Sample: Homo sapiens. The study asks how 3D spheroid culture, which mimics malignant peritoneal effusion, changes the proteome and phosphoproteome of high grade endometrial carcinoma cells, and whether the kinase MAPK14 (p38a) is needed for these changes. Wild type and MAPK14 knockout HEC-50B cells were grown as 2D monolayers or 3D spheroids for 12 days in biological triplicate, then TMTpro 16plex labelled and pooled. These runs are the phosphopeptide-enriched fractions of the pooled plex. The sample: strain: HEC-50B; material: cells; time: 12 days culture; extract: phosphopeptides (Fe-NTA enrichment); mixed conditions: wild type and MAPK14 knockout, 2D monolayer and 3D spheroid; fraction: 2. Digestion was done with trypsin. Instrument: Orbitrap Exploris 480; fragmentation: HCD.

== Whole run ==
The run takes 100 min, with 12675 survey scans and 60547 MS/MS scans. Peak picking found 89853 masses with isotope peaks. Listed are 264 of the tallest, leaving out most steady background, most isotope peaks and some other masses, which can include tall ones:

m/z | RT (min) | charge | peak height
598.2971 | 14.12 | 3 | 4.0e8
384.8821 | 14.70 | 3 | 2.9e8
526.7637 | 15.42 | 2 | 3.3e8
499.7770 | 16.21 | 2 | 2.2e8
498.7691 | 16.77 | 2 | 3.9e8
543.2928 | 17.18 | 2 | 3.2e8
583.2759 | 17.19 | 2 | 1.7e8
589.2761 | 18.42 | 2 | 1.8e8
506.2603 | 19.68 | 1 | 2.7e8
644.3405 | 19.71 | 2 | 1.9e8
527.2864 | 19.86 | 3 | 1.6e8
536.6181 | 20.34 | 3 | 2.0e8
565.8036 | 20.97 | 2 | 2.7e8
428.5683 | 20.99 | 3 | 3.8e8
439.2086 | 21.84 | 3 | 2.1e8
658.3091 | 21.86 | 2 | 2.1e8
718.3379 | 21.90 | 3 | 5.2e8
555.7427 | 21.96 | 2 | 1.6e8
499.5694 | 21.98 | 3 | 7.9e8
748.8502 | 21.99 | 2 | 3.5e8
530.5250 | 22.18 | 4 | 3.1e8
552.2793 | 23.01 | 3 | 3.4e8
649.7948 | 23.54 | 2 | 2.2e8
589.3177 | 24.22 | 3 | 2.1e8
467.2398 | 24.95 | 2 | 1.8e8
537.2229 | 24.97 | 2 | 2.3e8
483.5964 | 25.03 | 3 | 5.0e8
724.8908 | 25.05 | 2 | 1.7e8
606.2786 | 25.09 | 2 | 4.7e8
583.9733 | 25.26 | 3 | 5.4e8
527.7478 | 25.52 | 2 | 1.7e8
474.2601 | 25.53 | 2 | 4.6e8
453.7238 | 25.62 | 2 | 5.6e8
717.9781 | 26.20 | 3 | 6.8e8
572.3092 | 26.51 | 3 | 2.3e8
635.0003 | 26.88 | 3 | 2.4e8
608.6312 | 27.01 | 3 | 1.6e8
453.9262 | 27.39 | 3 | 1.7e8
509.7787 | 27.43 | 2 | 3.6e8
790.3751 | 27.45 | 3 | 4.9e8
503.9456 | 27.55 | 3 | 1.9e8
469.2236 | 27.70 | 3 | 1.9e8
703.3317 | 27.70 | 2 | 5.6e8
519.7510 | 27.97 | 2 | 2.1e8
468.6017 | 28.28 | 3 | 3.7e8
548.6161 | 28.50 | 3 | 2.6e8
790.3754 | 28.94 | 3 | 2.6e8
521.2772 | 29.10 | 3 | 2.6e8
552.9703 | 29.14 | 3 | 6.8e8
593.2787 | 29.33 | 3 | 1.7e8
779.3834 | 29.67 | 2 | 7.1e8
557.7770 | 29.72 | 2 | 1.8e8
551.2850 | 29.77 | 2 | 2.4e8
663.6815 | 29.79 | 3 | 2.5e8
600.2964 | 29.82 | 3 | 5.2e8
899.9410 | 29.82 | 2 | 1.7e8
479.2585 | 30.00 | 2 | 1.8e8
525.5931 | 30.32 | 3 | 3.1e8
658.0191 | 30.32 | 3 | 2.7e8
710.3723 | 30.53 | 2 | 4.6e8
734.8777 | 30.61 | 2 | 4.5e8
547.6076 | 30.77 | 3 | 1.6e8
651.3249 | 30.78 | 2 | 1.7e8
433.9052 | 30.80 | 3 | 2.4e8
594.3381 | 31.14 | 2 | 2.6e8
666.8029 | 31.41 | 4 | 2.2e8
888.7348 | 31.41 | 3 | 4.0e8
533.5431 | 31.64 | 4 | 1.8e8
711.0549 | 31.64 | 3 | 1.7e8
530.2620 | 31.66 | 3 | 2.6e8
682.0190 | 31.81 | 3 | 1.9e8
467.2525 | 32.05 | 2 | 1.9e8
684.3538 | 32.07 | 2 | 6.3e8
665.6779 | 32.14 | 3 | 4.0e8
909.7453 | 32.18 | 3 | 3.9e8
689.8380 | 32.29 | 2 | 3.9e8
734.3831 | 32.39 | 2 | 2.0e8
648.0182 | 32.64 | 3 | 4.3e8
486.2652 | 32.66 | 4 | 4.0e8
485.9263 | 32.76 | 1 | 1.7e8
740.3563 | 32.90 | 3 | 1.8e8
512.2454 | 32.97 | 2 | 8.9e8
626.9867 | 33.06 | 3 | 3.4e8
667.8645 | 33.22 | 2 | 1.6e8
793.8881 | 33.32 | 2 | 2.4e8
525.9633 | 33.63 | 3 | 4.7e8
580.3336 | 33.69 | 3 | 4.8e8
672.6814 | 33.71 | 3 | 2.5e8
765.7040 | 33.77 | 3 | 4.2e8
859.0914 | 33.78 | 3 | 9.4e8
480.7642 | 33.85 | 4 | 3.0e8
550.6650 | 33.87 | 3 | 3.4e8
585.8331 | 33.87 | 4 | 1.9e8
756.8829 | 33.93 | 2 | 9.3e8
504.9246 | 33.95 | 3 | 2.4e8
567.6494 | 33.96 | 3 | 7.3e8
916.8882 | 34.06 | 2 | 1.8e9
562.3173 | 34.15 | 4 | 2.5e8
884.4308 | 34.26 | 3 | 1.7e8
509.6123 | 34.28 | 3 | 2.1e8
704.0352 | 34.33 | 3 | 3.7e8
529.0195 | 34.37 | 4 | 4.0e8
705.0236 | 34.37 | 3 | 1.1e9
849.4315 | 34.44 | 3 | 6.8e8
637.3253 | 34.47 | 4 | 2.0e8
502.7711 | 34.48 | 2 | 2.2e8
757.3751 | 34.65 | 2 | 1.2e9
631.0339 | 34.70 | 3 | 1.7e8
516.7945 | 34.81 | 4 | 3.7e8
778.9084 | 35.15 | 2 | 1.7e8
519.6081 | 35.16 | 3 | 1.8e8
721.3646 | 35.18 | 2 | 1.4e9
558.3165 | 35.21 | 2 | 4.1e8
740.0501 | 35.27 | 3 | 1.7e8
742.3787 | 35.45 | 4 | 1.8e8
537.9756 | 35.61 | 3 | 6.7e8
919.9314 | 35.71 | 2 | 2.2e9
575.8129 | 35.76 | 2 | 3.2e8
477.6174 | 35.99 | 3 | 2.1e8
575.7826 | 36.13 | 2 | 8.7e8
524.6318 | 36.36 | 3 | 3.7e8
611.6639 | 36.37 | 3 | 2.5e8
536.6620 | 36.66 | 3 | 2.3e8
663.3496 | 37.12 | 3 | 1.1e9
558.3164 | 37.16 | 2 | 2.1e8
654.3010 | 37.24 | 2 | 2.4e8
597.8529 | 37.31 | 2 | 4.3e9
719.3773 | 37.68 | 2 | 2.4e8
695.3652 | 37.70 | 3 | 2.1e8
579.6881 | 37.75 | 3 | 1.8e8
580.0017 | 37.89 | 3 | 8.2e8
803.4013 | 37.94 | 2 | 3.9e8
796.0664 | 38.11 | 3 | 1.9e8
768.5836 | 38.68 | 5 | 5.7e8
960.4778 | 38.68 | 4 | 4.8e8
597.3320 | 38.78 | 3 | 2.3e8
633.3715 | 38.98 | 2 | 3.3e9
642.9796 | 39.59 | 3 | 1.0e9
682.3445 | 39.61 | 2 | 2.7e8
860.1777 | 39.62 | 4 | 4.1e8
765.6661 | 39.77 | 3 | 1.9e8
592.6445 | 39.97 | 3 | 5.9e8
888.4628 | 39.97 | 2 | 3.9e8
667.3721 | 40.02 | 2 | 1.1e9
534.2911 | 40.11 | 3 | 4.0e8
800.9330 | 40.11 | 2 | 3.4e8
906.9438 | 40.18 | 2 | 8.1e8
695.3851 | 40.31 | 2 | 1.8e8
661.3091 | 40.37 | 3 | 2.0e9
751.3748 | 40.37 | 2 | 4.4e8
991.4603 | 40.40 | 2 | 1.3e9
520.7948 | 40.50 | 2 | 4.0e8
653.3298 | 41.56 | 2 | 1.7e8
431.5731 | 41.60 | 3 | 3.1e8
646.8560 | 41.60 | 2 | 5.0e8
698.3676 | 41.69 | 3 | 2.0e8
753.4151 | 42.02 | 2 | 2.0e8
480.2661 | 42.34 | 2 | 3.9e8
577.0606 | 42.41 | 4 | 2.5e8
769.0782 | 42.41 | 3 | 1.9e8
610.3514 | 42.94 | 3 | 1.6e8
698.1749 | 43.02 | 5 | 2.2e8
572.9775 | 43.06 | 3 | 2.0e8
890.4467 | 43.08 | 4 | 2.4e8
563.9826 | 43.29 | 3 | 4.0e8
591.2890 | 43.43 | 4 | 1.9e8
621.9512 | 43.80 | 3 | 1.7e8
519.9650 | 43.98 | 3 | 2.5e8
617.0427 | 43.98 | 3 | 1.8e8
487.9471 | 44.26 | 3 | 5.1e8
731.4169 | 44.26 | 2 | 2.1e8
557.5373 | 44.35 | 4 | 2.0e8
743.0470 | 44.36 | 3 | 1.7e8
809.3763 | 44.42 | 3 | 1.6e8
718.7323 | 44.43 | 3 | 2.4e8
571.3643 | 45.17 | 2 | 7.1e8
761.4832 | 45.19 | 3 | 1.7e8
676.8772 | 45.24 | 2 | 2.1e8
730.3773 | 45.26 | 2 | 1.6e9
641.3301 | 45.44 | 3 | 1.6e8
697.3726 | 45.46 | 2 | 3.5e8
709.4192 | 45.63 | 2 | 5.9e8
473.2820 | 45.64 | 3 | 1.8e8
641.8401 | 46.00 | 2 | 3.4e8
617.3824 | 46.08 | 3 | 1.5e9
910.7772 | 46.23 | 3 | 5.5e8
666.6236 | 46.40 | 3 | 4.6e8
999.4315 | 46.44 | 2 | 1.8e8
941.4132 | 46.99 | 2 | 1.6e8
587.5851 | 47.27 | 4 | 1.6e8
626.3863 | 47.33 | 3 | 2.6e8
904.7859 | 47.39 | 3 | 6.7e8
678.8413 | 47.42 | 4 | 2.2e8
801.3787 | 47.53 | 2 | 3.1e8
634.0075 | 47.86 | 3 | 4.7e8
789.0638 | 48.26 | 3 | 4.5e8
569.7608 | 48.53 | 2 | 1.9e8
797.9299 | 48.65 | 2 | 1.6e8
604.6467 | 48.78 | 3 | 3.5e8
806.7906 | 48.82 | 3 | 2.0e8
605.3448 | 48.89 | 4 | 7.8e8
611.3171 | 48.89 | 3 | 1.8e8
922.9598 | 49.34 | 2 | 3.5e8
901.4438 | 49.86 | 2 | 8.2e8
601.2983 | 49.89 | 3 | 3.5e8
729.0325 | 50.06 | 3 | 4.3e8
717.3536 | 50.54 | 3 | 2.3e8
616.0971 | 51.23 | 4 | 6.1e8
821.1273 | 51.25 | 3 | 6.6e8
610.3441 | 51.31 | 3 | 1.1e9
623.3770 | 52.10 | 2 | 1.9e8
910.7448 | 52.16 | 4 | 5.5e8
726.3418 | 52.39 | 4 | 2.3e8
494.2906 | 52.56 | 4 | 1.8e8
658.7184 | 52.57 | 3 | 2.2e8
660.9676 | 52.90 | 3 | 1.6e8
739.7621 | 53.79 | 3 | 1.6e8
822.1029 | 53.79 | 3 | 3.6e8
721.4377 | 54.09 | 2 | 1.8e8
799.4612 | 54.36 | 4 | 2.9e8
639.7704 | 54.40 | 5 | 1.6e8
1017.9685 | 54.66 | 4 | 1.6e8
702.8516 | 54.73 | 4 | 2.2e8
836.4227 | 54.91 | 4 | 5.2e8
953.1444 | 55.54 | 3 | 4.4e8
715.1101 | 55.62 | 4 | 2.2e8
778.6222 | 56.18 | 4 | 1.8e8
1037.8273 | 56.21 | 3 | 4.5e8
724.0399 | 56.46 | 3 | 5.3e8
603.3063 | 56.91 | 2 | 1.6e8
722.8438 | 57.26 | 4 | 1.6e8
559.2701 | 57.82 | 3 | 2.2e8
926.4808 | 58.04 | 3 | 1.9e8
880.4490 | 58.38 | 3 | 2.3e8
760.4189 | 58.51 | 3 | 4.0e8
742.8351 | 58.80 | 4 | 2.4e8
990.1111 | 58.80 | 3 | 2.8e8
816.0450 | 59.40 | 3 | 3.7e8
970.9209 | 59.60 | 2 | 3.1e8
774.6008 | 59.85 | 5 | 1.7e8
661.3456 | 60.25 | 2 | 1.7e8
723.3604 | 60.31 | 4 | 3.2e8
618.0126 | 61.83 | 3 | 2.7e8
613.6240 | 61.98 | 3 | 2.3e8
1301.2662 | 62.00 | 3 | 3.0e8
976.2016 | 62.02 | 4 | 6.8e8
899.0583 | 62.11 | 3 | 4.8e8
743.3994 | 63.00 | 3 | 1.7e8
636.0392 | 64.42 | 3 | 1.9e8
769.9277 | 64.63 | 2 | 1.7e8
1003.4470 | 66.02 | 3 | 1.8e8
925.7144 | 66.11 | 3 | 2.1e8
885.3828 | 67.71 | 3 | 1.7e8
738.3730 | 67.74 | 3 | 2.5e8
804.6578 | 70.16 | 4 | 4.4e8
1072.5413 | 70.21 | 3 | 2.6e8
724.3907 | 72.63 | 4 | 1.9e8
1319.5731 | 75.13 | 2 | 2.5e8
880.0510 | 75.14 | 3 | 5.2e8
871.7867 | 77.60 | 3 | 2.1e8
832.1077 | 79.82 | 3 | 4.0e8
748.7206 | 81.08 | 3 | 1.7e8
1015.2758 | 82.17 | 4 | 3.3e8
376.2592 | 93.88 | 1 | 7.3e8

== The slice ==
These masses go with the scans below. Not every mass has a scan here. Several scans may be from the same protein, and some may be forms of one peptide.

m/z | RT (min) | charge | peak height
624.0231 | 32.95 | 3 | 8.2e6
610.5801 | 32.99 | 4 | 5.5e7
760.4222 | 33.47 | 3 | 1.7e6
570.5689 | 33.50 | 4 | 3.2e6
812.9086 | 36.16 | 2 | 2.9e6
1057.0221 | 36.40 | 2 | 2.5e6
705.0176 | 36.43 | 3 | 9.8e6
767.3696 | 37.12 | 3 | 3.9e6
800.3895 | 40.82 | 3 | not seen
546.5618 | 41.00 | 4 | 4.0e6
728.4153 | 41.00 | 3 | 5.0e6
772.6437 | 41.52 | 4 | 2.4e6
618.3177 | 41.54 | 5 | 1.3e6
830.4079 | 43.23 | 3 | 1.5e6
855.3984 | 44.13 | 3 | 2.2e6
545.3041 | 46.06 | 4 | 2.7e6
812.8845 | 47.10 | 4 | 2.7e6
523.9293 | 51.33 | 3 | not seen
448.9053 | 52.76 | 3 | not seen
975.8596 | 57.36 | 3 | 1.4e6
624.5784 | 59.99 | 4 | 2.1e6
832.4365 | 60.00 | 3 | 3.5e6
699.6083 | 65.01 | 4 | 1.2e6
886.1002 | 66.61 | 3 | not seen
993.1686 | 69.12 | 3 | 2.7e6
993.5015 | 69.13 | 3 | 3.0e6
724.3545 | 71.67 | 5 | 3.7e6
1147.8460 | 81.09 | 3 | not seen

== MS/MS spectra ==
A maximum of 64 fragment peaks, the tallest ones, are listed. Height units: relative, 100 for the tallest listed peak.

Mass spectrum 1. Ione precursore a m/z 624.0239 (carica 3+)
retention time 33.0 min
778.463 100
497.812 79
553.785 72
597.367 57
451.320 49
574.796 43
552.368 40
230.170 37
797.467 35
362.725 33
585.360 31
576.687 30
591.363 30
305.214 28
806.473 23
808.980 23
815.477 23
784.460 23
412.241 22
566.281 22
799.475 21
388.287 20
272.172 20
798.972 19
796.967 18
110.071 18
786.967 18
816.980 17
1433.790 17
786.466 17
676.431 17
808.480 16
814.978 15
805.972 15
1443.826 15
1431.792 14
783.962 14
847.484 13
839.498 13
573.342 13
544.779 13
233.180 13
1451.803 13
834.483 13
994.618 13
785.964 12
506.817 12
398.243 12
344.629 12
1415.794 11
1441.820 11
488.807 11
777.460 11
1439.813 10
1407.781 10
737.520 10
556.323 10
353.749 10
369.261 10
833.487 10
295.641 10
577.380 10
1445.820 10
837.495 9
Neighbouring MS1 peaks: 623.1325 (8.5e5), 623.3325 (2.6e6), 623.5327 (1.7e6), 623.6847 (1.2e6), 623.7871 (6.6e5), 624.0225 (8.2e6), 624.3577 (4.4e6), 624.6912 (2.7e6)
Call: (tmtpro)-K(tmtpro)STS(ph)PETK(tmtpro) (highly likely, 90%)
Interpreted peaks: 305.21 intact tag, 369.26 b1(2+), 451.32 y1, 497.81 b4-H3PO4(2+), 552.37 y2, 591.36 precursor-H3PO4(3+), 737.52 b1, 778.46 y4, 847.48 y5-H3PO4, 994.62 b4-H3PO4

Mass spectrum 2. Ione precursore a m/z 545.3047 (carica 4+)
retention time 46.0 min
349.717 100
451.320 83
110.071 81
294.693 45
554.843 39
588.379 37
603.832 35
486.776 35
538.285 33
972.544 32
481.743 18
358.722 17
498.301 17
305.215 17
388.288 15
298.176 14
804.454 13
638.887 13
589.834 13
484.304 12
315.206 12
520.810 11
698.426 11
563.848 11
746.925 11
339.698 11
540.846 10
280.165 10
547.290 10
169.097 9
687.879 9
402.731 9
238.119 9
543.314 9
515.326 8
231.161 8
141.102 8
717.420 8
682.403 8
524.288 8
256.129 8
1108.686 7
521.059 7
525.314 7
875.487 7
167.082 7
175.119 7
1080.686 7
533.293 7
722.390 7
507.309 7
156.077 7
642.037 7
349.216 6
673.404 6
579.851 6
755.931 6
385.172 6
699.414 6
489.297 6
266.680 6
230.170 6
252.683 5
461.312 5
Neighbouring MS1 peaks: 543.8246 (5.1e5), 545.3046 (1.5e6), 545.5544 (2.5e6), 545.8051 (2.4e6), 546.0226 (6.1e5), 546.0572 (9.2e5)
Call: (tmtpro)-RAPS(ph)PSLLPASEHK(tmtpro) (highly likely, 95%); alternatively (tmtpro)-RAPSPS(ph)LLPASEHK(tmtpro) (less likely, 5%)
The doubt is over which residue is modified.
Interpreted peaks (first sequence): 110.07 imm(H), 141.10 int(AP-CO), 169.10 int(AP), 231.16 b1(2+), 238.12 int(PAS-H2O), 256.13 int(PAS), 266.68 b2(2+), 280.17 int(PSL-H2O), 294.69 y2(2+), 298.18 int(PSL), 305.22 intact tag, 315.21 b3(2+), 349.72 b4-H3PO4(2+), 385.17 int(PASE), 402.73 y4(2+), 451.32 y1, 461.31 b1, 481.74 b6-H2O(2+), 486.78 y6(2+), 498.30 b7-H3PO4(2+), 515.33 b2-NH3, 520.81 precursor-H3PO4(4+), 521.06 precursor-H3PO4(4+) isotope, 538.29 b7-H2O(2+), 543.31 y7(2+), 547.29 b7(2+), 554.84 b8-H3PO4(2+), 588.38 y2, 603.83 b8(2+), 638.89 b10-H3PO4(2+), 682.40 b11-H3PO4(2+), 687.88 b10(2+), 698.43 b4-H3PO4, 699.41 y3-H2O, 717.42 y3, 722.39 b11-H2O(2+), 746.93 b12-H3PO4(2+), 804.45 y4, 875.49 y5, 972.54 y6, 1108.69 b8-H3PO4

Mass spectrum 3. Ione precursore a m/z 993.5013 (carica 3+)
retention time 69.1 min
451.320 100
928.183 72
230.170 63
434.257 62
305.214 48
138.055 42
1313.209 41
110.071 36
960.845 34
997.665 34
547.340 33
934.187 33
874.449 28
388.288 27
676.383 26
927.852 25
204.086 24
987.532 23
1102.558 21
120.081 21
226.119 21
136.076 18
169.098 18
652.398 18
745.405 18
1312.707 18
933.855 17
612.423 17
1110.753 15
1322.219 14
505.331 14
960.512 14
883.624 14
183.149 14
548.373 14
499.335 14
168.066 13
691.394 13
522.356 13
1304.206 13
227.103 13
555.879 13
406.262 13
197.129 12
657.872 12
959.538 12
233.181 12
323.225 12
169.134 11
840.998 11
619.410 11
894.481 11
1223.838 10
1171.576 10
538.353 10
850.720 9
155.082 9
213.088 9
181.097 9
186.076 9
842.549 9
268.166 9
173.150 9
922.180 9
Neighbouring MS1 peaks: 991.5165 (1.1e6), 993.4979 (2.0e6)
Call: (tmtpro)-EIES(ph)EIDS(ph)EEELINK(tmtpro)K(tmtpro) as its M+1 isotope (almost certain, 99%)
Interpreted peaks: 305.21 intact tag, 406.26 a1, 434.26 b1, 451.32 y1, 499.34 y3(2+), 547.34 b2, 555.88 y4(2+), 612.42 y5(2+), 676.38 b3, 745.41 b4-H3PO4, 874.45 b5-H3PO4, 883.62 y2, 960.51 precursor-H3PO4(3+), 960.85 precursor-H3PO4(3+) isotope, 987.53 b6-H3PO4, 997.67 y3, 1102.56 b7-H3PO4, 1110.75 y4, 1223.84 y5

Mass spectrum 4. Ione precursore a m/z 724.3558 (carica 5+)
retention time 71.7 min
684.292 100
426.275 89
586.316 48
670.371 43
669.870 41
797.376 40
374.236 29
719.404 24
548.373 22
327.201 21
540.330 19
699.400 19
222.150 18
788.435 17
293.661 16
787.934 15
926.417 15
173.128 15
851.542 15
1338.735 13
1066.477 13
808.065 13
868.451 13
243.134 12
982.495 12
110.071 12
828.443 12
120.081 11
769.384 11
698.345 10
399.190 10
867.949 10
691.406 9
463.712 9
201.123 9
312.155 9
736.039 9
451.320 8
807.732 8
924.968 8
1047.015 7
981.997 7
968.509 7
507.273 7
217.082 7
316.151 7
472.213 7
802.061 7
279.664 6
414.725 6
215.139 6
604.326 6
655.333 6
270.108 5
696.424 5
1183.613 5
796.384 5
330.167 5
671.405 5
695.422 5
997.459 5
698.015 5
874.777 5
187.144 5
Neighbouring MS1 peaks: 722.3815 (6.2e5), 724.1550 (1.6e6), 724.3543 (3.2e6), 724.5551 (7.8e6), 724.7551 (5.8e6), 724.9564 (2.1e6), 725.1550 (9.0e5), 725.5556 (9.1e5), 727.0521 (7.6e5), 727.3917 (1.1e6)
Call: (tmtpro)-S(ph)PDLEASLDTLENNC(cam)HVGSDIDFRPK(tmtpro) (almost certain, 99%)
Interpreted peaks: 110.07 imm(H), 120.08 imm(F), 173.13 int(SL-CO), 187.14 int(TL-CO), 201.12 int(SL), 215.14 int(TL), 217.08 int(DT), 243.13 int(LE), 312.16 int(LDT-H2O), 316.15 int(SLD), 330.17 int(LDT), 426.28 y4(2+), 451.32 y1, 472.21 b1, 540.33 y6(2+), 548.37 y2, 586.32 b3-H3PO4, 669.87 y9(2+), 670.37 y9(2+) isotope, 684.29 b3, 698.02 y15(3+), 698.35 y15(3+) isotope, 699.40 b4-H3PO4, 719.40 y10(2+), 769.38 y17(3+), 787.93 y11(2+), 788.44 y11(2+) isotope, 797.38 b4, 807.73 y18(3+), 808.07 y18(3+) isotope, 828.44 b5-H3PO4, 851.54 y4, 867.95 y12(2+), 868.45 y12(2+) isotope, 924.97 y13(2+), 926.42 b5, 982.00 y14(2+), 982.50 y14(2+) isotope, 997.46 b6, 1066.48 b7-H2O, 1338.74 y9

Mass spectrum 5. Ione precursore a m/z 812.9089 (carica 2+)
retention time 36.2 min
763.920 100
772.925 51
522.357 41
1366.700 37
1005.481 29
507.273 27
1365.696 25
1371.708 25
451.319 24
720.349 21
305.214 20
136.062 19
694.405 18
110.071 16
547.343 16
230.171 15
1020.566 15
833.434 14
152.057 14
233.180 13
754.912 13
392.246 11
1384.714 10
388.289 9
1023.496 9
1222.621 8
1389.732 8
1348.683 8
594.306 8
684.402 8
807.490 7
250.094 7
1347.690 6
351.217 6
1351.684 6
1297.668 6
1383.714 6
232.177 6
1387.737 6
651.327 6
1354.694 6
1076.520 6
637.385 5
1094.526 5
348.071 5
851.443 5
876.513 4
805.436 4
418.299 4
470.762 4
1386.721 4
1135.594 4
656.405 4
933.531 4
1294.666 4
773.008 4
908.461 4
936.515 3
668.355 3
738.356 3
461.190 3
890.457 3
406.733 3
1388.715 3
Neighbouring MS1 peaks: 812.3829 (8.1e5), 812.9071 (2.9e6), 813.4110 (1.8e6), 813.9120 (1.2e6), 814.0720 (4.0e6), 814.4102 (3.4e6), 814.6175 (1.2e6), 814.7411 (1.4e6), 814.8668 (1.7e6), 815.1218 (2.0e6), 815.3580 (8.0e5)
Call: (tmtpro)-SDSGS(ph)LGDAK(tmtpro) (almost certain, 99%)
Interpreted peaks: 305.21 intact tag, 392.25 b1, 451.32 y1, 507.27 b2, 522.36 y2, 594.31 b3, 637.39 y3, 651.33 b4, 694.41 y4, 720.35 b5-H3PO4, 763.92 precursor-H3PO4(2+), 807.49 y5, 833.43 b6-H3PO4, 876.51 y6-H3PO4, 890.46 b7-H3PO4, 933.53 y7-H3PO4, 1005.48 b8-H3PO4, 1020.57 y8-H3PO4, 1076.52 b9-H3PO4, 1135.59 y9-H3PO4

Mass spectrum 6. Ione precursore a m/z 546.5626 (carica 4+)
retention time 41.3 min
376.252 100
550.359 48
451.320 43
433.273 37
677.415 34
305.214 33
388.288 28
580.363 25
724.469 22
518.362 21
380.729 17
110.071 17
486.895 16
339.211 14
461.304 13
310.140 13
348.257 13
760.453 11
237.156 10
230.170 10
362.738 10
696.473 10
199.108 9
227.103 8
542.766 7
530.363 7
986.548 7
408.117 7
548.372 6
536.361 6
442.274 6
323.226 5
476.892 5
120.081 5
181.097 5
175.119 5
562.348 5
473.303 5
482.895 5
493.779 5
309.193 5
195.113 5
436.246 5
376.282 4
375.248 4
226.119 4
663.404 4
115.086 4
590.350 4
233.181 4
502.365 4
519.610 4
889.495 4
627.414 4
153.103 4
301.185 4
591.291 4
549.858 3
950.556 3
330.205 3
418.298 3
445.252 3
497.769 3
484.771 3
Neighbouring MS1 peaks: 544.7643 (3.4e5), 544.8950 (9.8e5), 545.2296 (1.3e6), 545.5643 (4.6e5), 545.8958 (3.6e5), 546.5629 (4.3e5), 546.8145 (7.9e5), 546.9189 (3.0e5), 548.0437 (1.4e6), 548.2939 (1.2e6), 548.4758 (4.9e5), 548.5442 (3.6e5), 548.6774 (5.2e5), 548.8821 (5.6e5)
Call: (tmtpro)-APPPK(tmtpro)PET(ph)PEK(tmtpro) (almost certain, 99%)
Interpreted peaks: 195.11 int(PP), 199.11 int(PE-CO), 227.10 int(PE), 305.21 intact tag, 330.21 y3-H2O(2+), 339.21 y3(2+), 348.26 a1, 376.25 b1, 380.73 y4-H3PO4(2+), 408.12 int(PET(ph)), 445.25 y5-H3PO4(2+), 451.32 y1, 473.30 b2, 493.78 y6-H3PO4(2+), 502.37 int(PK(tmtpro)-CO), 530.36 int(PK(tmtpro)), 542.77 y6(2+), 550.36 b5(2+), 562.35 y2-H2O, 580.36 y2, 627.41 int(PPK(tmtpro)), 663.40 b7(2+), 677.42 y3, 724.47 int(PPPK(tmtpro)), 760.45 y4-H3PO4, 889.50 y5-H3PO4, 986.55 y6-H3PO4

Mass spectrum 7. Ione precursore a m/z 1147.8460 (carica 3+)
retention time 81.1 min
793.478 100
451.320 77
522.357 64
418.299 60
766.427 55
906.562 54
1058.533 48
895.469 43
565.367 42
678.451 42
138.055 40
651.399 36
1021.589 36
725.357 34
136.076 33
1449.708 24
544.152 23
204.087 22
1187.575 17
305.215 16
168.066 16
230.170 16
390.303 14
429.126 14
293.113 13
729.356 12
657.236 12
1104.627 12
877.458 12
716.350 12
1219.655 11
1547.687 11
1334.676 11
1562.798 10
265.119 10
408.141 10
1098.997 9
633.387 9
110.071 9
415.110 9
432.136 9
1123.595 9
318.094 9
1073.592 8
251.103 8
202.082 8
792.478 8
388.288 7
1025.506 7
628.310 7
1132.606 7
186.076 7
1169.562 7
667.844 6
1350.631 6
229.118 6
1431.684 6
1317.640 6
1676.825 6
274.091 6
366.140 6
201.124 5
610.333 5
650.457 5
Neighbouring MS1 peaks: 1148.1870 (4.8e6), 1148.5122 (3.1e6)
Call: (tmtpro)-IFLDLDT(ph)DDDLNSDDYEYEDEAK(tmtpro) (almost certain, 99%)
Interpreted peaks: 136.08 imm(Y), 201.12 int(LD-CO), 202.08 int(NS), 229.12 int(LD), 265.12 int(YE-CO), 293.11 int(YE), 305.22 intact tag, 318.09 int(SDD), 390.30 a1, 408.14 int(DYE), 418.30 b1, 432.14 int(NSDD), 451.32 y1, 522.36 y2, 565.37 b2, 633.39 y3-H2O, 650.46 a3, 651.40 y3, 678.45 b3, 766.43 y4, 793.48 b4, 877.46 y5-H2O, 895.47 y5, 906.56 b5, 1021.59 b6, 1058.53 y6, 1104.63 b7-H3PO4, 1169.56 y7-H2O, 1187.58 y7, 1219.66 b8-H3PO4, 1317.64 b8, 1334.68 b9-H3PO4, 1350.63 y8, 1449.71 b10-H3PO4, 1547.69 b10, 1562.80 b11-H3PO4, 1676.83 b12-H3PO4

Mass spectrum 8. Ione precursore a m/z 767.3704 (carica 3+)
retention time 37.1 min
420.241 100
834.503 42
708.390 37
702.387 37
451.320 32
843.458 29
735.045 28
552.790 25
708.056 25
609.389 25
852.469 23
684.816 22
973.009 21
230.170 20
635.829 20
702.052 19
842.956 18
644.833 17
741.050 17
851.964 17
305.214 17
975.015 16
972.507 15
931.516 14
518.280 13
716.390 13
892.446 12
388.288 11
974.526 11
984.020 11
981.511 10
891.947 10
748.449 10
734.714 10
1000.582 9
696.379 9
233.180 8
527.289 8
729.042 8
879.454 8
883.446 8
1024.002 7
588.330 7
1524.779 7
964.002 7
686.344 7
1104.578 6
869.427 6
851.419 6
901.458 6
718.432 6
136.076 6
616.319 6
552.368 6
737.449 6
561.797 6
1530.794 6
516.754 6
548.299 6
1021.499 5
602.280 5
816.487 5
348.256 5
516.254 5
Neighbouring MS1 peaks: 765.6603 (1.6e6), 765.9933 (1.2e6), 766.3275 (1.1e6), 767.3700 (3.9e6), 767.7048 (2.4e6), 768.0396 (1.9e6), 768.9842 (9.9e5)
Call: (tmtpro)-DPAGAYRS(ph)PS(ph)PQGTK(tmtpro) (almost certain, 99%)
Interpreted peaks: 136.08 imm(Y), 305.21 intact tag, 420.24 b1, 451.32 y1, 518.28 b7(2+), 552.37 y2, 552.79 b8-H3PO4(2+), 588.33 b3, 609.39 y3, 616.32 int(PAGAYR), 684.82 b10-H3PO4(2+), 716.39 b5, 734.71 precursor-H3PO4(3+), 737.45 y4, 816.49 y5-H2O, 834.50 y5, 879.45 b6, 891.95 y14-H3PO4(2+), 892.45 y14-H3PO4(2+) isotope, 1000.58 y7-H3PO4, 1104.58 b8-H3PO4

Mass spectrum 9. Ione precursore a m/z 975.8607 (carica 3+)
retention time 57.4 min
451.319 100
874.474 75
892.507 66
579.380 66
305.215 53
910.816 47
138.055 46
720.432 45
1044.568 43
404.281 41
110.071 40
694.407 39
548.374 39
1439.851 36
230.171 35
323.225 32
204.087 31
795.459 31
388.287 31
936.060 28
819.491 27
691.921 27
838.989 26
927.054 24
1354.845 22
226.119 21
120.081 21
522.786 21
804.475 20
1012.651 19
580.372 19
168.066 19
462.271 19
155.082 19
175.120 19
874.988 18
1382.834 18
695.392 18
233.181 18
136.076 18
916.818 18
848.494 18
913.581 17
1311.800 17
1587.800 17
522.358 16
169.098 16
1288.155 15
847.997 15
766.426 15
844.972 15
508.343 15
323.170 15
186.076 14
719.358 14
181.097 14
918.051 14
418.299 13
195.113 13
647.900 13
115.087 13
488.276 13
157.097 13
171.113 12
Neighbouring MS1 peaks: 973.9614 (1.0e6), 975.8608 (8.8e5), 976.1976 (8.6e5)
Call: (tmtpro)-IRPLEVPTTAGPASAST(ph)PTDGAK(tmtpro) (highly likely, 85%); alternatively (tmtpro)-IRPLEVPTTAGPAS(ph)ASTPTDGAK(tmtpro) (less likely, 10%); alternatively (tmtpro)-IRPLEVPTTAGPASAS(ph)TPTDGAK(tmtpro) (less likely, 5%)
The doubt is over which residue is modified.
Interpreted peaks (first sequence): 226.12 int(AGP), 305.22 intact tag, 418.30 b1, 451.32 y1, 488.28 y7-H3PO4(2+), 522.36 y2, 579.38 y3, 691.92 b10(2+), 694.41 y4, 720.43 b11(2+), 795.46 y5, 804.48 b13(2+), 838.99 b14-H2O(2+), 848.00 b14(2+), 848.49 b14(2+) isotope, 892.51 y6, 913.58 b5, 1012.65 b6, 1311.80 b9, 1354.85 a10, 1382.83 b10, 1439.85 b11

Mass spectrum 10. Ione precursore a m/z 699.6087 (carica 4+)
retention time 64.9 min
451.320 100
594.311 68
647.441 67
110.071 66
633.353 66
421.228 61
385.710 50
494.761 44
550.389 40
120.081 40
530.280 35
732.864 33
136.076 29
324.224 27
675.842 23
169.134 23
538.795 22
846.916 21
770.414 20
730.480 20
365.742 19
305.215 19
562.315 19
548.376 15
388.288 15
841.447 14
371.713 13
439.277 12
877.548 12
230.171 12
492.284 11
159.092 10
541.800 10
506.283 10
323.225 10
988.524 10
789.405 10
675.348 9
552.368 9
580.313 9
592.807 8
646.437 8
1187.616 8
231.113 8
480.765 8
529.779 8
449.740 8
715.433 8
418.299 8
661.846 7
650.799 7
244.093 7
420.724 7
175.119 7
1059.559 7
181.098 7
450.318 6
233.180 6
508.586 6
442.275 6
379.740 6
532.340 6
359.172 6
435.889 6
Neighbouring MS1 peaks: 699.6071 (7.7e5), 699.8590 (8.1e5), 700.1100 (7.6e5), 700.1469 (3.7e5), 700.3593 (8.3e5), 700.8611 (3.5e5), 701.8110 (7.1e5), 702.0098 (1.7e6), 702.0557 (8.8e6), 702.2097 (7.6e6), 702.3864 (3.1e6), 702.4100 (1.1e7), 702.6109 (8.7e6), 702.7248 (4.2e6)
Call: (tmtpro)-EGAAHAFAQYNLDQFT(ph)PVK(tmtpro) (almost certain, 99%)
Interpreted peaks: 110.07 imm(H), 120.08 imm(F), 136.08 imm(Y), 244.09 int(DQ), 305.22 intact tag, 324.22 y3(2+), 365.74 y4-H3PO4(2+), 385.71 b5(2+), 421.23 b6(2+), 439.28 y5-H3PO4(2+), 451.32 y1, 494.76 b7(2+), 530.28 b8(2+), 550.39 y2, 562.32 b3, 594.31 b9(2+), 633.35 b4, 647.44 y3, 675.84 b10(2+), 730.48 y4-H3PO4, 732.86 b11(2+), 770.41 b5, 789.41 b12(2+), 841.45 b6, 846.92 b13(2+), 877.55 y5-H3PO4, 988.52 b7, 1059.56 b8, 1187.62 b9

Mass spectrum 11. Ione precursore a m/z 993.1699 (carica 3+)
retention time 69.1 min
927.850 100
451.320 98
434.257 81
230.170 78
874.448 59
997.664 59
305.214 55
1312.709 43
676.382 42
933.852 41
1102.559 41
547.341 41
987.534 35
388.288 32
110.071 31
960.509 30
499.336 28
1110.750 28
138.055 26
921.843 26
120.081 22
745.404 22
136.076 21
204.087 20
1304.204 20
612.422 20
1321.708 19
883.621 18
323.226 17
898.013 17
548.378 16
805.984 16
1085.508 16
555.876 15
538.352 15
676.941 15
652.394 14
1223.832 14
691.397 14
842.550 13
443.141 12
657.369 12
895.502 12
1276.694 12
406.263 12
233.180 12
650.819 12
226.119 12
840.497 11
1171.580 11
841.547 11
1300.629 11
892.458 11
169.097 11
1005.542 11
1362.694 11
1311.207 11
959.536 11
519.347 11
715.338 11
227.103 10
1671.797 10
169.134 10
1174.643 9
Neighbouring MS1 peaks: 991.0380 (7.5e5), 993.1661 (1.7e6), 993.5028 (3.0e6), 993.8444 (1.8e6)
Call: (tmtpro)-EIES(ph)EIDS(ph)EEELINK(tmtpro)K(tmtpro) (almost certain, 99%)
Interpreted peaks: 305.21 intact tag, 406.26 a1, 434.26 b1, 451.32 y1, 499.34 y3(2+), 519.35 a2, 547.34 b2, 555.88 y4(2+), 612.42 y5(2+), 676.38 b3, 676.94 y6(2+), 745.40 b4-H3PO4, 805.98 y8(2+), 840.50 y9-H3PO4(2+), 874.45 b5-H3PO4, 883.62 y2, 898.01 y10-H3PO4(2+), 960.51 precursor-H3PO4(3+), 987.53 b6-H3PO4, 997.66 y3, 1085.51 b6, 1102.56 b7-H3PO4, 1110.75 y4, 1223.83 y5

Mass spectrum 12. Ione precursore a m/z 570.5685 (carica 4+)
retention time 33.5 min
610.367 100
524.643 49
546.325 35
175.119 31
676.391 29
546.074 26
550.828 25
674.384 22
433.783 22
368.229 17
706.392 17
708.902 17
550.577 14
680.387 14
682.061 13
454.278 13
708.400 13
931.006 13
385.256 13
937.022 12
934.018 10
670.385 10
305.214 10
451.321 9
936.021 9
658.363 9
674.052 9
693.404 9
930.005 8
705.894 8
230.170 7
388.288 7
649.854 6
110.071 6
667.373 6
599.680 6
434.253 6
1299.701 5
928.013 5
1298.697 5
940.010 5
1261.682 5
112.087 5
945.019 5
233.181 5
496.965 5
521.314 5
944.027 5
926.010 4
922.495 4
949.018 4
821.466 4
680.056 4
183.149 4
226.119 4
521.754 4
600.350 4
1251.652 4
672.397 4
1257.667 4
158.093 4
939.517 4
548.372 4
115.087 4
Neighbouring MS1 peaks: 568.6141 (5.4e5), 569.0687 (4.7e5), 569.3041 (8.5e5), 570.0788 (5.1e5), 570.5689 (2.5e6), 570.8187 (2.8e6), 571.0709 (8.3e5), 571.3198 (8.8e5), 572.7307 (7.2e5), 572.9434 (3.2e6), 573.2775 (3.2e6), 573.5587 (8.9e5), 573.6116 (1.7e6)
Call: (tmtpro)-EK(tmtpro)PPSGRQT(ph)PQPLR (highly likely, 95%); alternatively (tmtpro)-EK(tmtpro)PPS(ph)GRQTPQPLR (less likely, 5%)
The doubt is over which residue is modified.
Interpreted peaks (first sequence): 112.09 imm(R-NH3), 158.09 y1-NH3, 175.12 y1, 305.21 intact tag, 368.23 y3-NH3, 385.26 y3, 433.78 b2(2+), 434.25 b1, 454.28 b7(3+), 496.97 b8(3+), 546.07 precursor-H3PO4(4+), 546.33 precursor-H3PO4(4+) isotope, 610.37 y5, 658.36 y12-H3PO4(2+), 672.40 b7-NH3(2+), 693.40 y6-H3PO4, 821.47 y7-H3PO4

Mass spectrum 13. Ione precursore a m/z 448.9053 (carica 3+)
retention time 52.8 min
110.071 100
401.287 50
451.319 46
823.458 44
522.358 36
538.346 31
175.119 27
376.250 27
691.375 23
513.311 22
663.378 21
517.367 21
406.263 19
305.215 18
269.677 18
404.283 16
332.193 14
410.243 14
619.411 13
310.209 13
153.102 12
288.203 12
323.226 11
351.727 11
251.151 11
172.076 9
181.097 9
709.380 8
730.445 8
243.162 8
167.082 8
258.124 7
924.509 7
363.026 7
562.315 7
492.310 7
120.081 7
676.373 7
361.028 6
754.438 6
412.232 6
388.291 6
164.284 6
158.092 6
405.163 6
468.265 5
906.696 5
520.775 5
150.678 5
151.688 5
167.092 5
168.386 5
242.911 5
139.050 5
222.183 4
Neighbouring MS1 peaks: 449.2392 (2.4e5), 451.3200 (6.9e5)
Call: (tmtpro)-TSS(ph)FHLLR (more likely than not, 70%); alternatively (tmtpro)-TS(ph)SFHLLR (less likely, 25%)
The doubt is over which residue is modified.
Interpreted peaks (first sequence): 110.07 imm(H), 120.08 imm(F), 158.09 y1-NH3, 175.12 y1, 269.68 y4(2+), 288.20 y2, 305.22 intact tag, 401.29 y3, 406.26 b1, 538.35 y4, 562.32 b3-H3PO4, 709.38 b4-H3PO4, 754.44 y6-H3PO4

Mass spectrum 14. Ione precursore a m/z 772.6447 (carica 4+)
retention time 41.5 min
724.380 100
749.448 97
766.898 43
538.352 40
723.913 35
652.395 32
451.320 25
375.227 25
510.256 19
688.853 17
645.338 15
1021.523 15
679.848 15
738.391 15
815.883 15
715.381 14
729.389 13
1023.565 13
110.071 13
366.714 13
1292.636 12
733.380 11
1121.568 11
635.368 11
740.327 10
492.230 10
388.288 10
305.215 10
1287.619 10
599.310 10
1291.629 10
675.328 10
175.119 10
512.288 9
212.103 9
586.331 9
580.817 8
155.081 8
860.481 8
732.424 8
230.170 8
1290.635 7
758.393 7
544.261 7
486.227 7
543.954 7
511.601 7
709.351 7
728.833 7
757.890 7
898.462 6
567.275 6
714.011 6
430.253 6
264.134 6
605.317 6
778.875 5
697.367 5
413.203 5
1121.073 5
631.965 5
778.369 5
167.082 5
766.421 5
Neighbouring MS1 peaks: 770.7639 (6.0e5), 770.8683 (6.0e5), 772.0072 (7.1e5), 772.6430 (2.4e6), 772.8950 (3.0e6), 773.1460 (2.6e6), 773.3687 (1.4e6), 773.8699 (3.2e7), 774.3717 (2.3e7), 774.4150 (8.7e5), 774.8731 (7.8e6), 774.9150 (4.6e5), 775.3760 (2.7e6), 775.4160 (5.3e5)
Call: (tmtpro)-RQLS(ph)HDHESVGPPSLDAQPNSK(tmtpro) (almost certain, 99%)
Interpreted peaks: 110.07 imm(H), 155.08 int(GP), 212.10 int(PN), 305.22 intact tag, 366.71 y4-NH3(2+), 375.23 y4(2+), 413.20 int(PSLD), 430.25 y5-H2O(2+), 451.32 y1, 492.23 b9(3+), 510.26 int(PPSLD), 512.29 b6-H3PO4(2+), 538.35 y2, 544.26 b11(3+), 580.82 b7-H3PO4(2+), 635.37 y3-NH3, 645.34 b8-H3PO4(2+), 652.40 y3, 688.85 b9-H3PO4(2+), 714.01 b16(3+), 728.83 b9-H2O(2+), 732.42 y4-NH3, 738.39 b10-H3PO4(2+), 749.45 y4, 766.90 b11-H3PO4(2+), 778.37 b10-H2O(2+), 778.88 b10-H2O(2+) isotope, 815.88 b11(2+), 860.48 y5-NH3, 1021.52 b16-H3PO4(2+), 1023.57 b6-H3PO4, 1121.07 b18-H3PO4(2+), 1121.57 b18-H3PO4(2+) isotope

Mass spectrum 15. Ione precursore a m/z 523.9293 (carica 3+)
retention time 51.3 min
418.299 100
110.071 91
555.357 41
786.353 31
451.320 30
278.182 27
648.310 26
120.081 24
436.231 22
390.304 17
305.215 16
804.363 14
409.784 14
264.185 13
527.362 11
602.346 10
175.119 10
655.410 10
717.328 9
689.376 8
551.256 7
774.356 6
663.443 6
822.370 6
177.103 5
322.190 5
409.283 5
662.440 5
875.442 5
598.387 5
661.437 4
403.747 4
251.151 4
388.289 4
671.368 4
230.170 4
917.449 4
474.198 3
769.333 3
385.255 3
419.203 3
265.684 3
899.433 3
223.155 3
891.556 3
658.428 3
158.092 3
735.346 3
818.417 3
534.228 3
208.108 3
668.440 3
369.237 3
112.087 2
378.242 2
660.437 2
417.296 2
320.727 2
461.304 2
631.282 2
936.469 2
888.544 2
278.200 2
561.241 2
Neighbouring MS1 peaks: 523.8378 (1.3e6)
Call: (tmtpro)-LHLS(ph)SPDNFR (about even, 50%); alternatively (tmtpro)-LHLSS(ph)PDNFR (about even, 45%)
The doubt is over which residue is modified.
Interpreted peaks (first sequence): 110.07 imm(H), 112.09 imm(R-NH3), 120.08 imm(F), 158.09 y1-NH3, 175.12 y1, 223.16 int(HL-CO), 251.15 int(HL), 278.18 b2(2+), 305.22 intact tag, 322.19 y2, 369.24 b4-H3PO4(2+), 390.30 a1, 418.30 b1, 419.20 y3-NH3, 436.23 y3, 474.20 int(PDNF), 527.36 a2, 534.23 y4-NH3, 551.26 y4, 555.36 b2, 631.28 y5-NH3, 648.31 y5, 668.44 b3, 717.33 y6-H2O, 735.35 y6, 804.36 y7-H3PO4, 917.45 y8-H3PO4

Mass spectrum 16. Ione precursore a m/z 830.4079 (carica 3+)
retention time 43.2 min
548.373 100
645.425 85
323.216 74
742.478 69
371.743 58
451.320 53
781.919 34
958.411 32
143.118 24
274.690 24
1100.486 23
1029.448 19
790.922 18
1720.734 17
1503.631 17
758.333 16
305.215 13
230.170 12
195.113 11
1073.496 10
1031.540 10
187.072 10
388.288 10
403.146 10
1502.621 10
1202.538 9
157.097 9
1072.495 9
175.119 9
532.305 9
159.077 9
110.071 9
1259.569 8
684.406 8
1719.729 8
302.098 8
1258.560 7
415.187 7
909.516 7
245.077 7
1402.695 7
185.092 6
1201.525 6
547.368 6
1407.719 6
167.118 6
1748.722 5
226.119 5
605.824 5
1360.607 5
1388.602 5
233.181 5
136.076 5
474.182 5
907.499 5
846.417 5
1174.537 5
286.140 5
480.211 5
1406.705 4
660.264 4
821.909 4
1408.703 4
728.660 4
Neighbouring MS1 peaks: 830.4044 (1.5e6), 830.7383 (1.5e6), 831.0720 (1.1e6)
Call: (ac)-SDEREVAEAATGEDASSPPPK(tmtpro) (almost certain, 99%)
Interpreted peaks: 157.10 int(SP-CO), 159.08 int(TG), 167.12 int(PP-CO), 185.09 int(SP), 187.07 int(GE), 195.11 int(PP), 245.08 b2, 274.69 y2(2+), 302.10 int(GED), 305.22 intact tag, 323.22 y3(2+), 371.74 y4(2+), 403.15 int(TGED), 415.19 b7(2+), 451.32 y1, 548.37 y2, 645.43 y3, 742.48 y4, 758.33 b6, 821.91 y14-H2O(2+), 958.41 b8, 1029.45 b9, 1072.50 a10, 1073.50 a10 isotope, 1100.49 b10, 1201.53 b11, 1258.56 b12, 1259.57 b12 isotope, 1502.62 b14, 1503.63 b14 isotope

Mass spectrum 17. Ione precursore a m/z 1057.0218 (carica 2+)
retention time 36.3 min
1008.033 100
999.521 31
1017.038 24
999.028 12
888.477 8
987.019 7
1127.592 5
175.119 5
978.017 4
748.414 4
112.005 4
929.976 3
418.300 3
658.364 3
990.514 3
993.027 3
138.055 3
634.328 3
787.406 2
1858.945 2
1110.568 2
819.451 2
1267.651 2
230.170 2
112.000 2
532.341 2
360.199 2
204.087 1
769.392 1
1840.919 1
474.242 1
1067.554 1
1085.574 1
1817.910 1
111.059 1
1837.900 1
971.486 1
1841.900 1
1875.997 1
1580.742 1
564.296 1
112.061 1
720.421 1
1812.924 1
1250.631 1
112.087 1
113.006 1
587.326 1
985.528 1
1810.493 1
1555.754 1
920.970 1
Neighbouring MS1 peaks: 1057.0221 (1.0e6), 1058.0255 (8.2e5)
Call: (tmtpro)-LNSEAS(ph)PSREAINGQR (almost certain, 99%)
Interpreted peaks: 112.09 imm(R-NH3), 175.12 y1, 360.20 y3, 418.30 b1, 474.24 y4, 532.34 b2, 564.30 y10(2+), 587.33 y5, 634.33 y12-H3PO4(2+), 658.36 y6, 720.42 a4, 748.41 b4, 769.39 y7-H2O, 787.41 y7, 819.45 b5, 888.48 b6-H3PO4, 920.97 b15-H3PO4(2+), 985.53 b7-H3PO4, 1008.03 precursor-H3PO4(2+), 1110.57 y10-NH3, 1127.59 y10, 1267.65 y12-H3PO4

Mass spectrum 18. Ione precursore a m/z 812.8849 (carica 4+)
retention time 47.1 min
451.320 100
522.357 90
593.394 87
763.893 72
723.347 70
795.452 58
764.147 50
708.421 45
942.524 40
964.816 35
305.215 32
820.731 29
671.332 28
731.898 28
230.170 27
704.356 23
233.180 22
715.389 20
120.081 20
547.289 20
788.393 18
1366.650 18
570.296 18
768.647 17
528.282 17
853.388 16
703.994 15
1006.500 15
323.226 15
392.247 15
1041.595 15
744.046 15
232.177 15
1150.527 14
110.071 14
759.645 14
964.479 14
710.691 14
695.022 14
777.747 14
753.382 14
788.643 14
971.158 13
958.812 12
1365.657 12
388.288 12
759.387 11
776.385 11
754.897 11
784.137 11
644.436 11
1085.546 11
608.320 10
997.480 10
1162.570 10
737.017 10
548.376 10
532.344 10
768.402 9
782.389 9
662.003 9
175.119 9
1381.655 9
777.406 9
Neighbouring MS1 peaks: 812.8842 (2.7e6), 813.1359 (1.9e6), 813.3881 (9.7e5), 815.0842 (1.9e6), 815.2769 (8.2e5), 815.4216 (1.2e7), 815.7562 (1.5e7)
Call: (tmtpro)-SSEDSGSRK(tmtpro)DS(ph)S(ph)SEVFSDAAK(tmtpro) (less likely, 15%); alternatively (tmtpro)-SSEDSGS(ph)RK(tmtpro)DS(ph)SSEVFSDAAK(tmtpro) (less likely, 10%); alternatively (tmtpro)-SSEDSGSRK(tmtpro)DS(ph)SS(ph)EVFSDAAK(tmtpro) (less likely, 10%); alternatively (tmtpro)-SSEDS(ph)GSRK(tmtpro)DS(ph)SSEVFSDAAK(tmtpro) (less likely, 10%)
The doubt is over which residue is modified.
Interpreted peaks (first sequence): 120.08 imm(F), 305.22 intact tag, 392.25 b1, 451.32 y1, 522.36 y2, 593.39 y3, 608.32 b3, 708.42 y4, 723.35 b4, 788.39 precursor-H3PO4(4+), 788.64 precursor-H3PO4(4+) isotope, 795.45 y5, 942.52 y6, 1041.60 y7

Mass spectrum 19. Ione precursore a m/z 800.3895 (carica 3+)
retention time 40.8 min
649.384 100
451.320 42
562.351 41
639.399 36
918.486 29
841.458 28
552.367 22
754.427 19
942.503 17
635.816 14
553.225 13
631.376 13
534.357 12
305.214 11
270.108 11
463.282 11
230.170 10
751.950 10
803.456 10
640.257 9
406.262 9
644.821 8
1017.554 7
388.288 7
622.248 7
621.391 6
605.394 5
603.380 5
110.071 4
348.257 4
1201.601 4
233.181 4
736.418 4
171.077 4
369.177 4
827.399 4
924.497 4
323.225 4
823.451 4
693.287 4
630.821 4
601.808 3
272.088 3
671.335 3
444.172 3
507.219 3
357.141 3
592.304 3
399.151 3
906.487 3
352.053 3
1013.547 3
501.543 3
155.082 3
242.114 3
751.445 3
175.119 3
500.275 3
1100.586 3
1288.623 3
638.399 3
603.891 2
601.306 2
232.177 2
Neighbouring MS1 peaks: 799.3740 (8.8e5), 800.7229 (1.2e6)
Call: (tmtpro)-TGVSPGDVS(ph)DSATSDSTK(tmtpro) (almost certain, 98%)
Interpreted peaks: 155.08 int(PG), 242.11 int(SPG), 270.11 int(PGD), 305.21 intact tag, 357.14 int(SPGD), 369.18 int(PGDV), 406.26 b1, 451.32 y1, 463.28 b2, 534.36 a3, 552.37 y2, 562.35 b3, 621.39 y3-H2O, 631.38 b4-H2O, 639.40 y3, 649.38 b4, 736.42 y4-H2O, 754.43 y4, 803.46 b6, 823.45 y5-H2O, 841.46 y5, 918.49 b7, 924.50 y6-H2O, 942.50 y6, 1013.55 y7, 1017.55 b8, 1201.60 b10-H3PO4, 1288.62 b11-H3PO4

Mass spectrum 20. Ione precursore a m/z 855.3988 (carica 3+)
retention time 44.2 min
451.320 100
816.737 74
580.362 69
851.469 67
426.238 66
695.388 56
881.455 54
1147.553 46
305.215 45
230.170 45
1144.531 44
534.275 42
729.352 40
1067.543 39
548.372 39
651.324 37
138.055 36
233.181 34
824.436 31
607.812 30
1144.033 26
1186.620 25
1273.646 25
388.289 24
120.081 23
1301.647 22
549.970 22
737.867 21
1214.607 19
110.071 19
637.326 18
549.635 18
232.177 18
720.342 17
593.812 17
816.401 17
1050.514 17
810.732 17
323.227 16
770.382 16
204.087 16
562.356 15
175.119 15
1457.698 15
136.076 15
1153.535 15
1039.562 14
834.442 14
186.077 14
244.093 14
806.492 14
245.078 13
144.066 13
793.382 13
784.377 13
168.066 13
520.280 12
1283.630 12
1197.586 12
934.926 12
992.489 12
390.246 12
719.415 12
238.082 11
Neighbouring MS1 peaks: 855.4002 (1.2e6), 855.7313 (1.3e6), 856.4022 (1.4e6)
Call: (tmtpro)-RFQDSEFSSS(ph)QGEDEK(tmtpro) (highly likely, 85%); alternatively (tmtpro)-RFQDSEFSS(ph)SQGEDEK(tmtpro) (less likely, 15%)
The doubt is over which residue is modified.
Interpreted peaks (first sequence): 120.08 imm(F), 244.09 int(QD), 245.08 int(ED), 305.22 intact tag, 426.24 b4(2+), 451.32 y1, 534.28 b6(2+), 562.36 y2-H2O, 580.36 y2, 607.81 b7(2+), 651.32 b8(2+), 695.39 y3, 719.42 b3-NH3, 729.35 b10-H3PO4(2+), 793.38 b11-H3PO4(2+), 824.44 y4, 834.44 b4-NH3, 851.47 b4, 881.46 y5, 992.49 y6-NH3, 1050.51 b6-NH3, 1067.54 b6, 1186.62 a7, 1197.59 b7-NH3, 1214.61 b7, 1273.65 a8, 1283.63 b8-H2O, 1301.65 b8, 1457.70 b10-H3PO4

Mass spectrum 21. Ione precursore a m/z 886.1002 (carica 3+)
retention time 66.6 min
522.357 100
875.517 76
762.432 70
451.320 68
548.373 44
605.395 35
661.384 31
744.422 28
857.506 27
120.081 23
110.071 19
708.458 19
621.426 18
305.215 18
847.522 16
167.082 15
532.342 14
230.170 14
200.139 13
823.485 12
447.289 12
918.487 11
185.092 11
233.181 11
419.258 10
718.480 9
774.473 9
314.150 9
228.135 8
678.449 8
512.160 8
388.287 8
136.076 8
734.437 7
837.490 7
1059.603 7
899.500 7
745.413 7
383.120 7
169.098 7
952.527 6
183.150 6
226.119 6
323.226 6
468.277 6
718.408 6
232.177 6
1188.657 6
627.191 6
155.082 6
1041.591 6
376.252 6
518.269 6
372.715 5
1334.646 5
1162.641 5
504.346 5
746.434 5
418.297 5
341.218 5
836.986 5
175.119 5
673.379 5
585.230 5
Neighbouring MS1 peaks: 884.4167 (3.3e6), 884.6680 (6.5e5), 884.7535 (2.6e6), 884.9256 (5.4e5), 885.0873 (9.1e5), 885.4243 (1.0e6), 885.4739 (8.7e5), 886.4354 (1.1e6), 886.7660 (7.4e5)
Call: (tmtpro)-NLETLPSFSS(ph)DEEDSVAK(tmtpro) (about even, 50%); alternatively (tmtpro)-NLETLPSFS(ph)SDEEDSVAK(tmtpro) (about even, 40%); alternatively (tmtpro)-NLETLPS(ph)FSSDEEDSVAK(tmtpro) (less likely, 10%)
The doubt is over which residue is modified.
Interpreted peaks (first sequence): 120.08 imm(F), 167.08 int(PS-H2O), 185.09 int(PS), 305.22 intact tag, 419.26 b1, 451.32 y1, 504.35 a2, 522.36 y2, 532.34 b2, 621.43 y3, 661.38 b3, 708.46 y4, 734.44 a4, 744.42 b4-H2O, 762.43 b4, 823.49 y5, 847.52 a5, 857.51 b5-H2O, 875.52 b5, 952.53 y6, 1041.59 b7-H2O, 1059.60 b7, 1188.66 b8-H2O

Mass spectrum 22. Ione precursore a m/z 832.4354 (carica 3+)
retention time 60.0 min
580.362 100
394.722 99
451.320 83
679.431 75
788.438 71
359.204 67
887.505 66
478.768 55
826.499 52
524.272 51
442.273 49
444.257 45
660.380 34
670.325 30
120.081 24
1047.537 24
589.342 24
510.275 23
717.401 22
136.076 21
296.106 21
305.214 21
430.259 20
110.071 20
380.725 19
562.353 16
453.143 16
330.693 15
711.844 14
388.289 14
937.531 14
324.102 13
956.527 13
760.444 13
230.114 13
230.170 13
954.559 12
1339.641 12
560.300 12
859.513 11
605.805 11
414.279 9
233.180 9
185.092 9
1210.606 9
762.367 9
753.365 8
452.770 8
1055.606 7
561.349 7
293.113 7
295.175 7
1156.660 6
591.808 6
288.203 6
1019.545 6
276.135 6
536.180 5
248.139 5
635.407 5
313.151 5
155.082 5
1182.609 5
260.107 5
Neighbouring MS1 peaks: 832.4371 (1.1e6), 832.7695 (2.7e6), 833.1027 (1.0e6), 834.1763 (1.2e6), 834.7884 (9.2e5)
Call: (tmtpro)-HFAGAVC(cam)YETTQFVEK(tmtpro) (almost certain, 99%)
Interpreted peaks: 110.07 imm(H), 120.08 imm(F), 136.08 imm(Y), 230.11 int(TQ), 248.14 int(QF-CO), 260.11 int(VC(cam)), 276.14 int(QF), 293.11 int(YE), 295.18 b2(2+), 296.11 int(C(cam)Y-CO), 305.21 intact tag, 324.10 int(C(cam)Y), 330.69 b3(2+), 359.20 b4(2+), 394.72 b5(2+), 414.28 a1, 442.27 b1, 444.26 b6(2+), 451.32 y1, 453.14 int(C(cam)YE), 524.27 b7(2+), 561.35 a2, 562.35 y2-H2O, 580.36 y2, 589.34 b2, 605.81 b8(2+), 660.38 b3, 670.33 b9(2+), 679.43 y3, 711.84 b10-H2O(2+), 717.40 b4, 760.44 a5, 762.37 b11-H2O(2+), 788.44 b5, 826.50 y4, 859.51 a6, 887.51 b6, 937.53 y5-NH3, 954.56 y5, 1019.55 a7, 1047.54 b7, 1055.61 y6, 1156.66 y7, 1182.61 a8, 1210.61 b8, 1339.64 b9

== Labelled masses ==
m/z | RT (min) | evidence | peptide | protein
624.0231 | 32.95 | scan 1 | (tmtpro)-K(tmtpro)STS(ph)PETK(tmtpro) | ARHGAP21
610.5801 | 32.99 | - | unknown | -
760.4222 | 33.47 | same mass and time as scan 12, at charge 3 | (tmtpro)-EK(tmtpro)PPSGRQT(ph)PQPLR (site uncertain) | ARHGAP21
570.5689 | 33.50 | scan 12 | (tmtpro)-EK(tmtpro)PPSGRQT(ph)PQPLR (site uncertain) | ARHGAP21
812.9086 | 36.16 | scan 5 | (tmtpro)-SDSGS(ph)LGDAK(tmtpro) | ARHGAP21
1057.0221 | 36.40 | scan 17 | (tmtpro)-LNSEAS(ph)PSREAINGQR | CHAF1A
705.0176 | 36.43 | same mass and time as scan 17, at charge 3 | (tmtpro)-LNSEAS(ph)PSREAINGQR | CHAF1A
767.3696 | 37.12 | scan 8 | (tmtpro)-DPAGAYRS(ph)PS(ph)PQGTK(tmtpro) | PRR12
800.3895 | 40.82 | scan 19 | (tmtpro)-TGVSPGDVS(ph)DSATSDSTK(tmtpro) | ARHGAP21
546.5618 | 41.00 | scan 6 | (tmtpro)-APPPK(tmtpro)PET(ph)PEK(tmtpro) | PRR12
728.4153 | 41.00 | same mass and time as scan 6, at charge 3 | (tmtpro)-APPPK(tmtpro)PET(ph)PEK(tmtpro) | PRR12
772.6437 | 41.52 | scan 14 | (tmtpro)-RQLS(ph)HDHESVGPPSLDAQPNSK(tmtpro) | ARHGAP21
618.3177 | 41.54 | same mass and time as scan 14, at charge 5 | (tmtpro)-RQLS(ph)HDHESVGPPSLDAQPNSK(tmtpro) | ARHGAP21
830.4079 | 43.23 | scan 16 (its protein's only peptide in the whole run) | (ac)-SDEREVAEAATGEDASSPPPK(tmtpro) | VAT1 (rests on one peptide)
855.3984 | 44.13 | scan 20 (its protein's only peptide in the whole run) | (tmtpro)-RFQDSEFSSS(ph)QGEDEK(tmtpro) (site uncertain) | FAM169A (rests on one peptide)
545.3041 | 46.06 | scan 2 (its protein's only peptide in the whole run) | (tmtpro)-RAPS(ph)PSLLPASEHK(tmtpro) (site uncertain) | SHANK1 (rests on one peptide)
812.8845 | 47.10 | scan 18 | (tmtpro)-SSEDSGSRK(tmtpro)DS(ph)S(ph)SEVFSDAAK(tmtpro) (only a guess) | ARHGAP21, if the peptide is right
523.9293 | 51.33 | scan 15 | (tmtpro)-LHLS(ph)SPDNFR (site uncertain) | MYO6
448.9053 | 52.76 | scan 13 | (tmtpro)-TSS(ph)FHLLR (site uncertain) | PRR12
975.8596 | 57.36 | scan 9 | (tmtpro)-IRPLEVPTTAGPASAST(ph)PTDGAK(tmtpro) (site uncertain) | PRR12
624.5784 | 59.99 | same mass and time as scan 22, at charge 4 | (tmtpro)-HFAGAVC(cam)YETTQFVEK(tmtpro) | MYO6
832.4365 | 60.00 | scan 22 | (tmtpro)-HFAGAVC(cam)YETTQFVEK(tmtpro) | MYO6
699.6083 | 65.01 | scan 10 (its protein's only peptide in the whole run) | (tmtpro)-EGAAHAFAQYNLDQFT(ph)PVK(tmtpro) | CAPZA2 (rests on one peptide)
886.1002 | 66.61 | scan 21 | (tmtpro)-NLETLPSFSS(ph)DEEDSVAK(tmtpro) (site uncertain) | PRR12
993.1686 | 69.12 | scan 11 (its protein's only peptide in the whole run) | (tmtpro)-EIES(ph)EIDS(ph)EEELINK(tmtpro)K(tmtpro) | MCM6 (rests on one peptide)
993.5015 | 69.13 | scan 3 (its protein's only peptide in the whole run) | (tmtpro)-EIES(ph)EIDS(ph)EEELINK(tmtpro)K(tmtpro) as its M+1 isotope | MCM6 (rests on one peptide)
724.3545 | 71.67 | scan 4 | (tmtpro)-S(ph)PDLEASLDTLENNC(cam)HVGSDIDFRPK(tmtpro) | CHAF1A
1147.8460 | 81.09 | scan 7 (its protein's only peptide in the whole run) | (tmtpro)-IFLDLDT(ph)DDDLNSDDYEYEDEAK(tmtpro) | USP13 (rests on one peptide)

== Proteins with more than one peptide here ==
- Scans 1, 5, 12, 14 and 19: 5 peptides of Rho GTPase-activating protein 21 (ARHGAP21, Q5T5U3). These scans cover residues 739-752, 854-875, 1375-1392, 1565-1572 and 1713-1722 of its 1958 residues. Scan 18 may belong here too.
- Scans 4 and 17: 2 peptides of Chromatin assembly factor 1 subunit A (CHAF1A, Q13111). These scans cover residues 65-90 and 136-151 of its 956 residues.
- Scans 6, 8, 9, 13 and 21: 5 peptides of Proline-rich protein 12 (PRR12, Q9ULL5). These scans cover residues 908-922, 1075-1082, 1176-1198, 1373-1390 and 1698-1708 of its 2036 residues.
- Scans 15 and 22: 2 peptides of Unconventional myosin-VI (MYO6, Q9UM54). These scans cover residues 263-272 and 581-596 of its 1294 residues.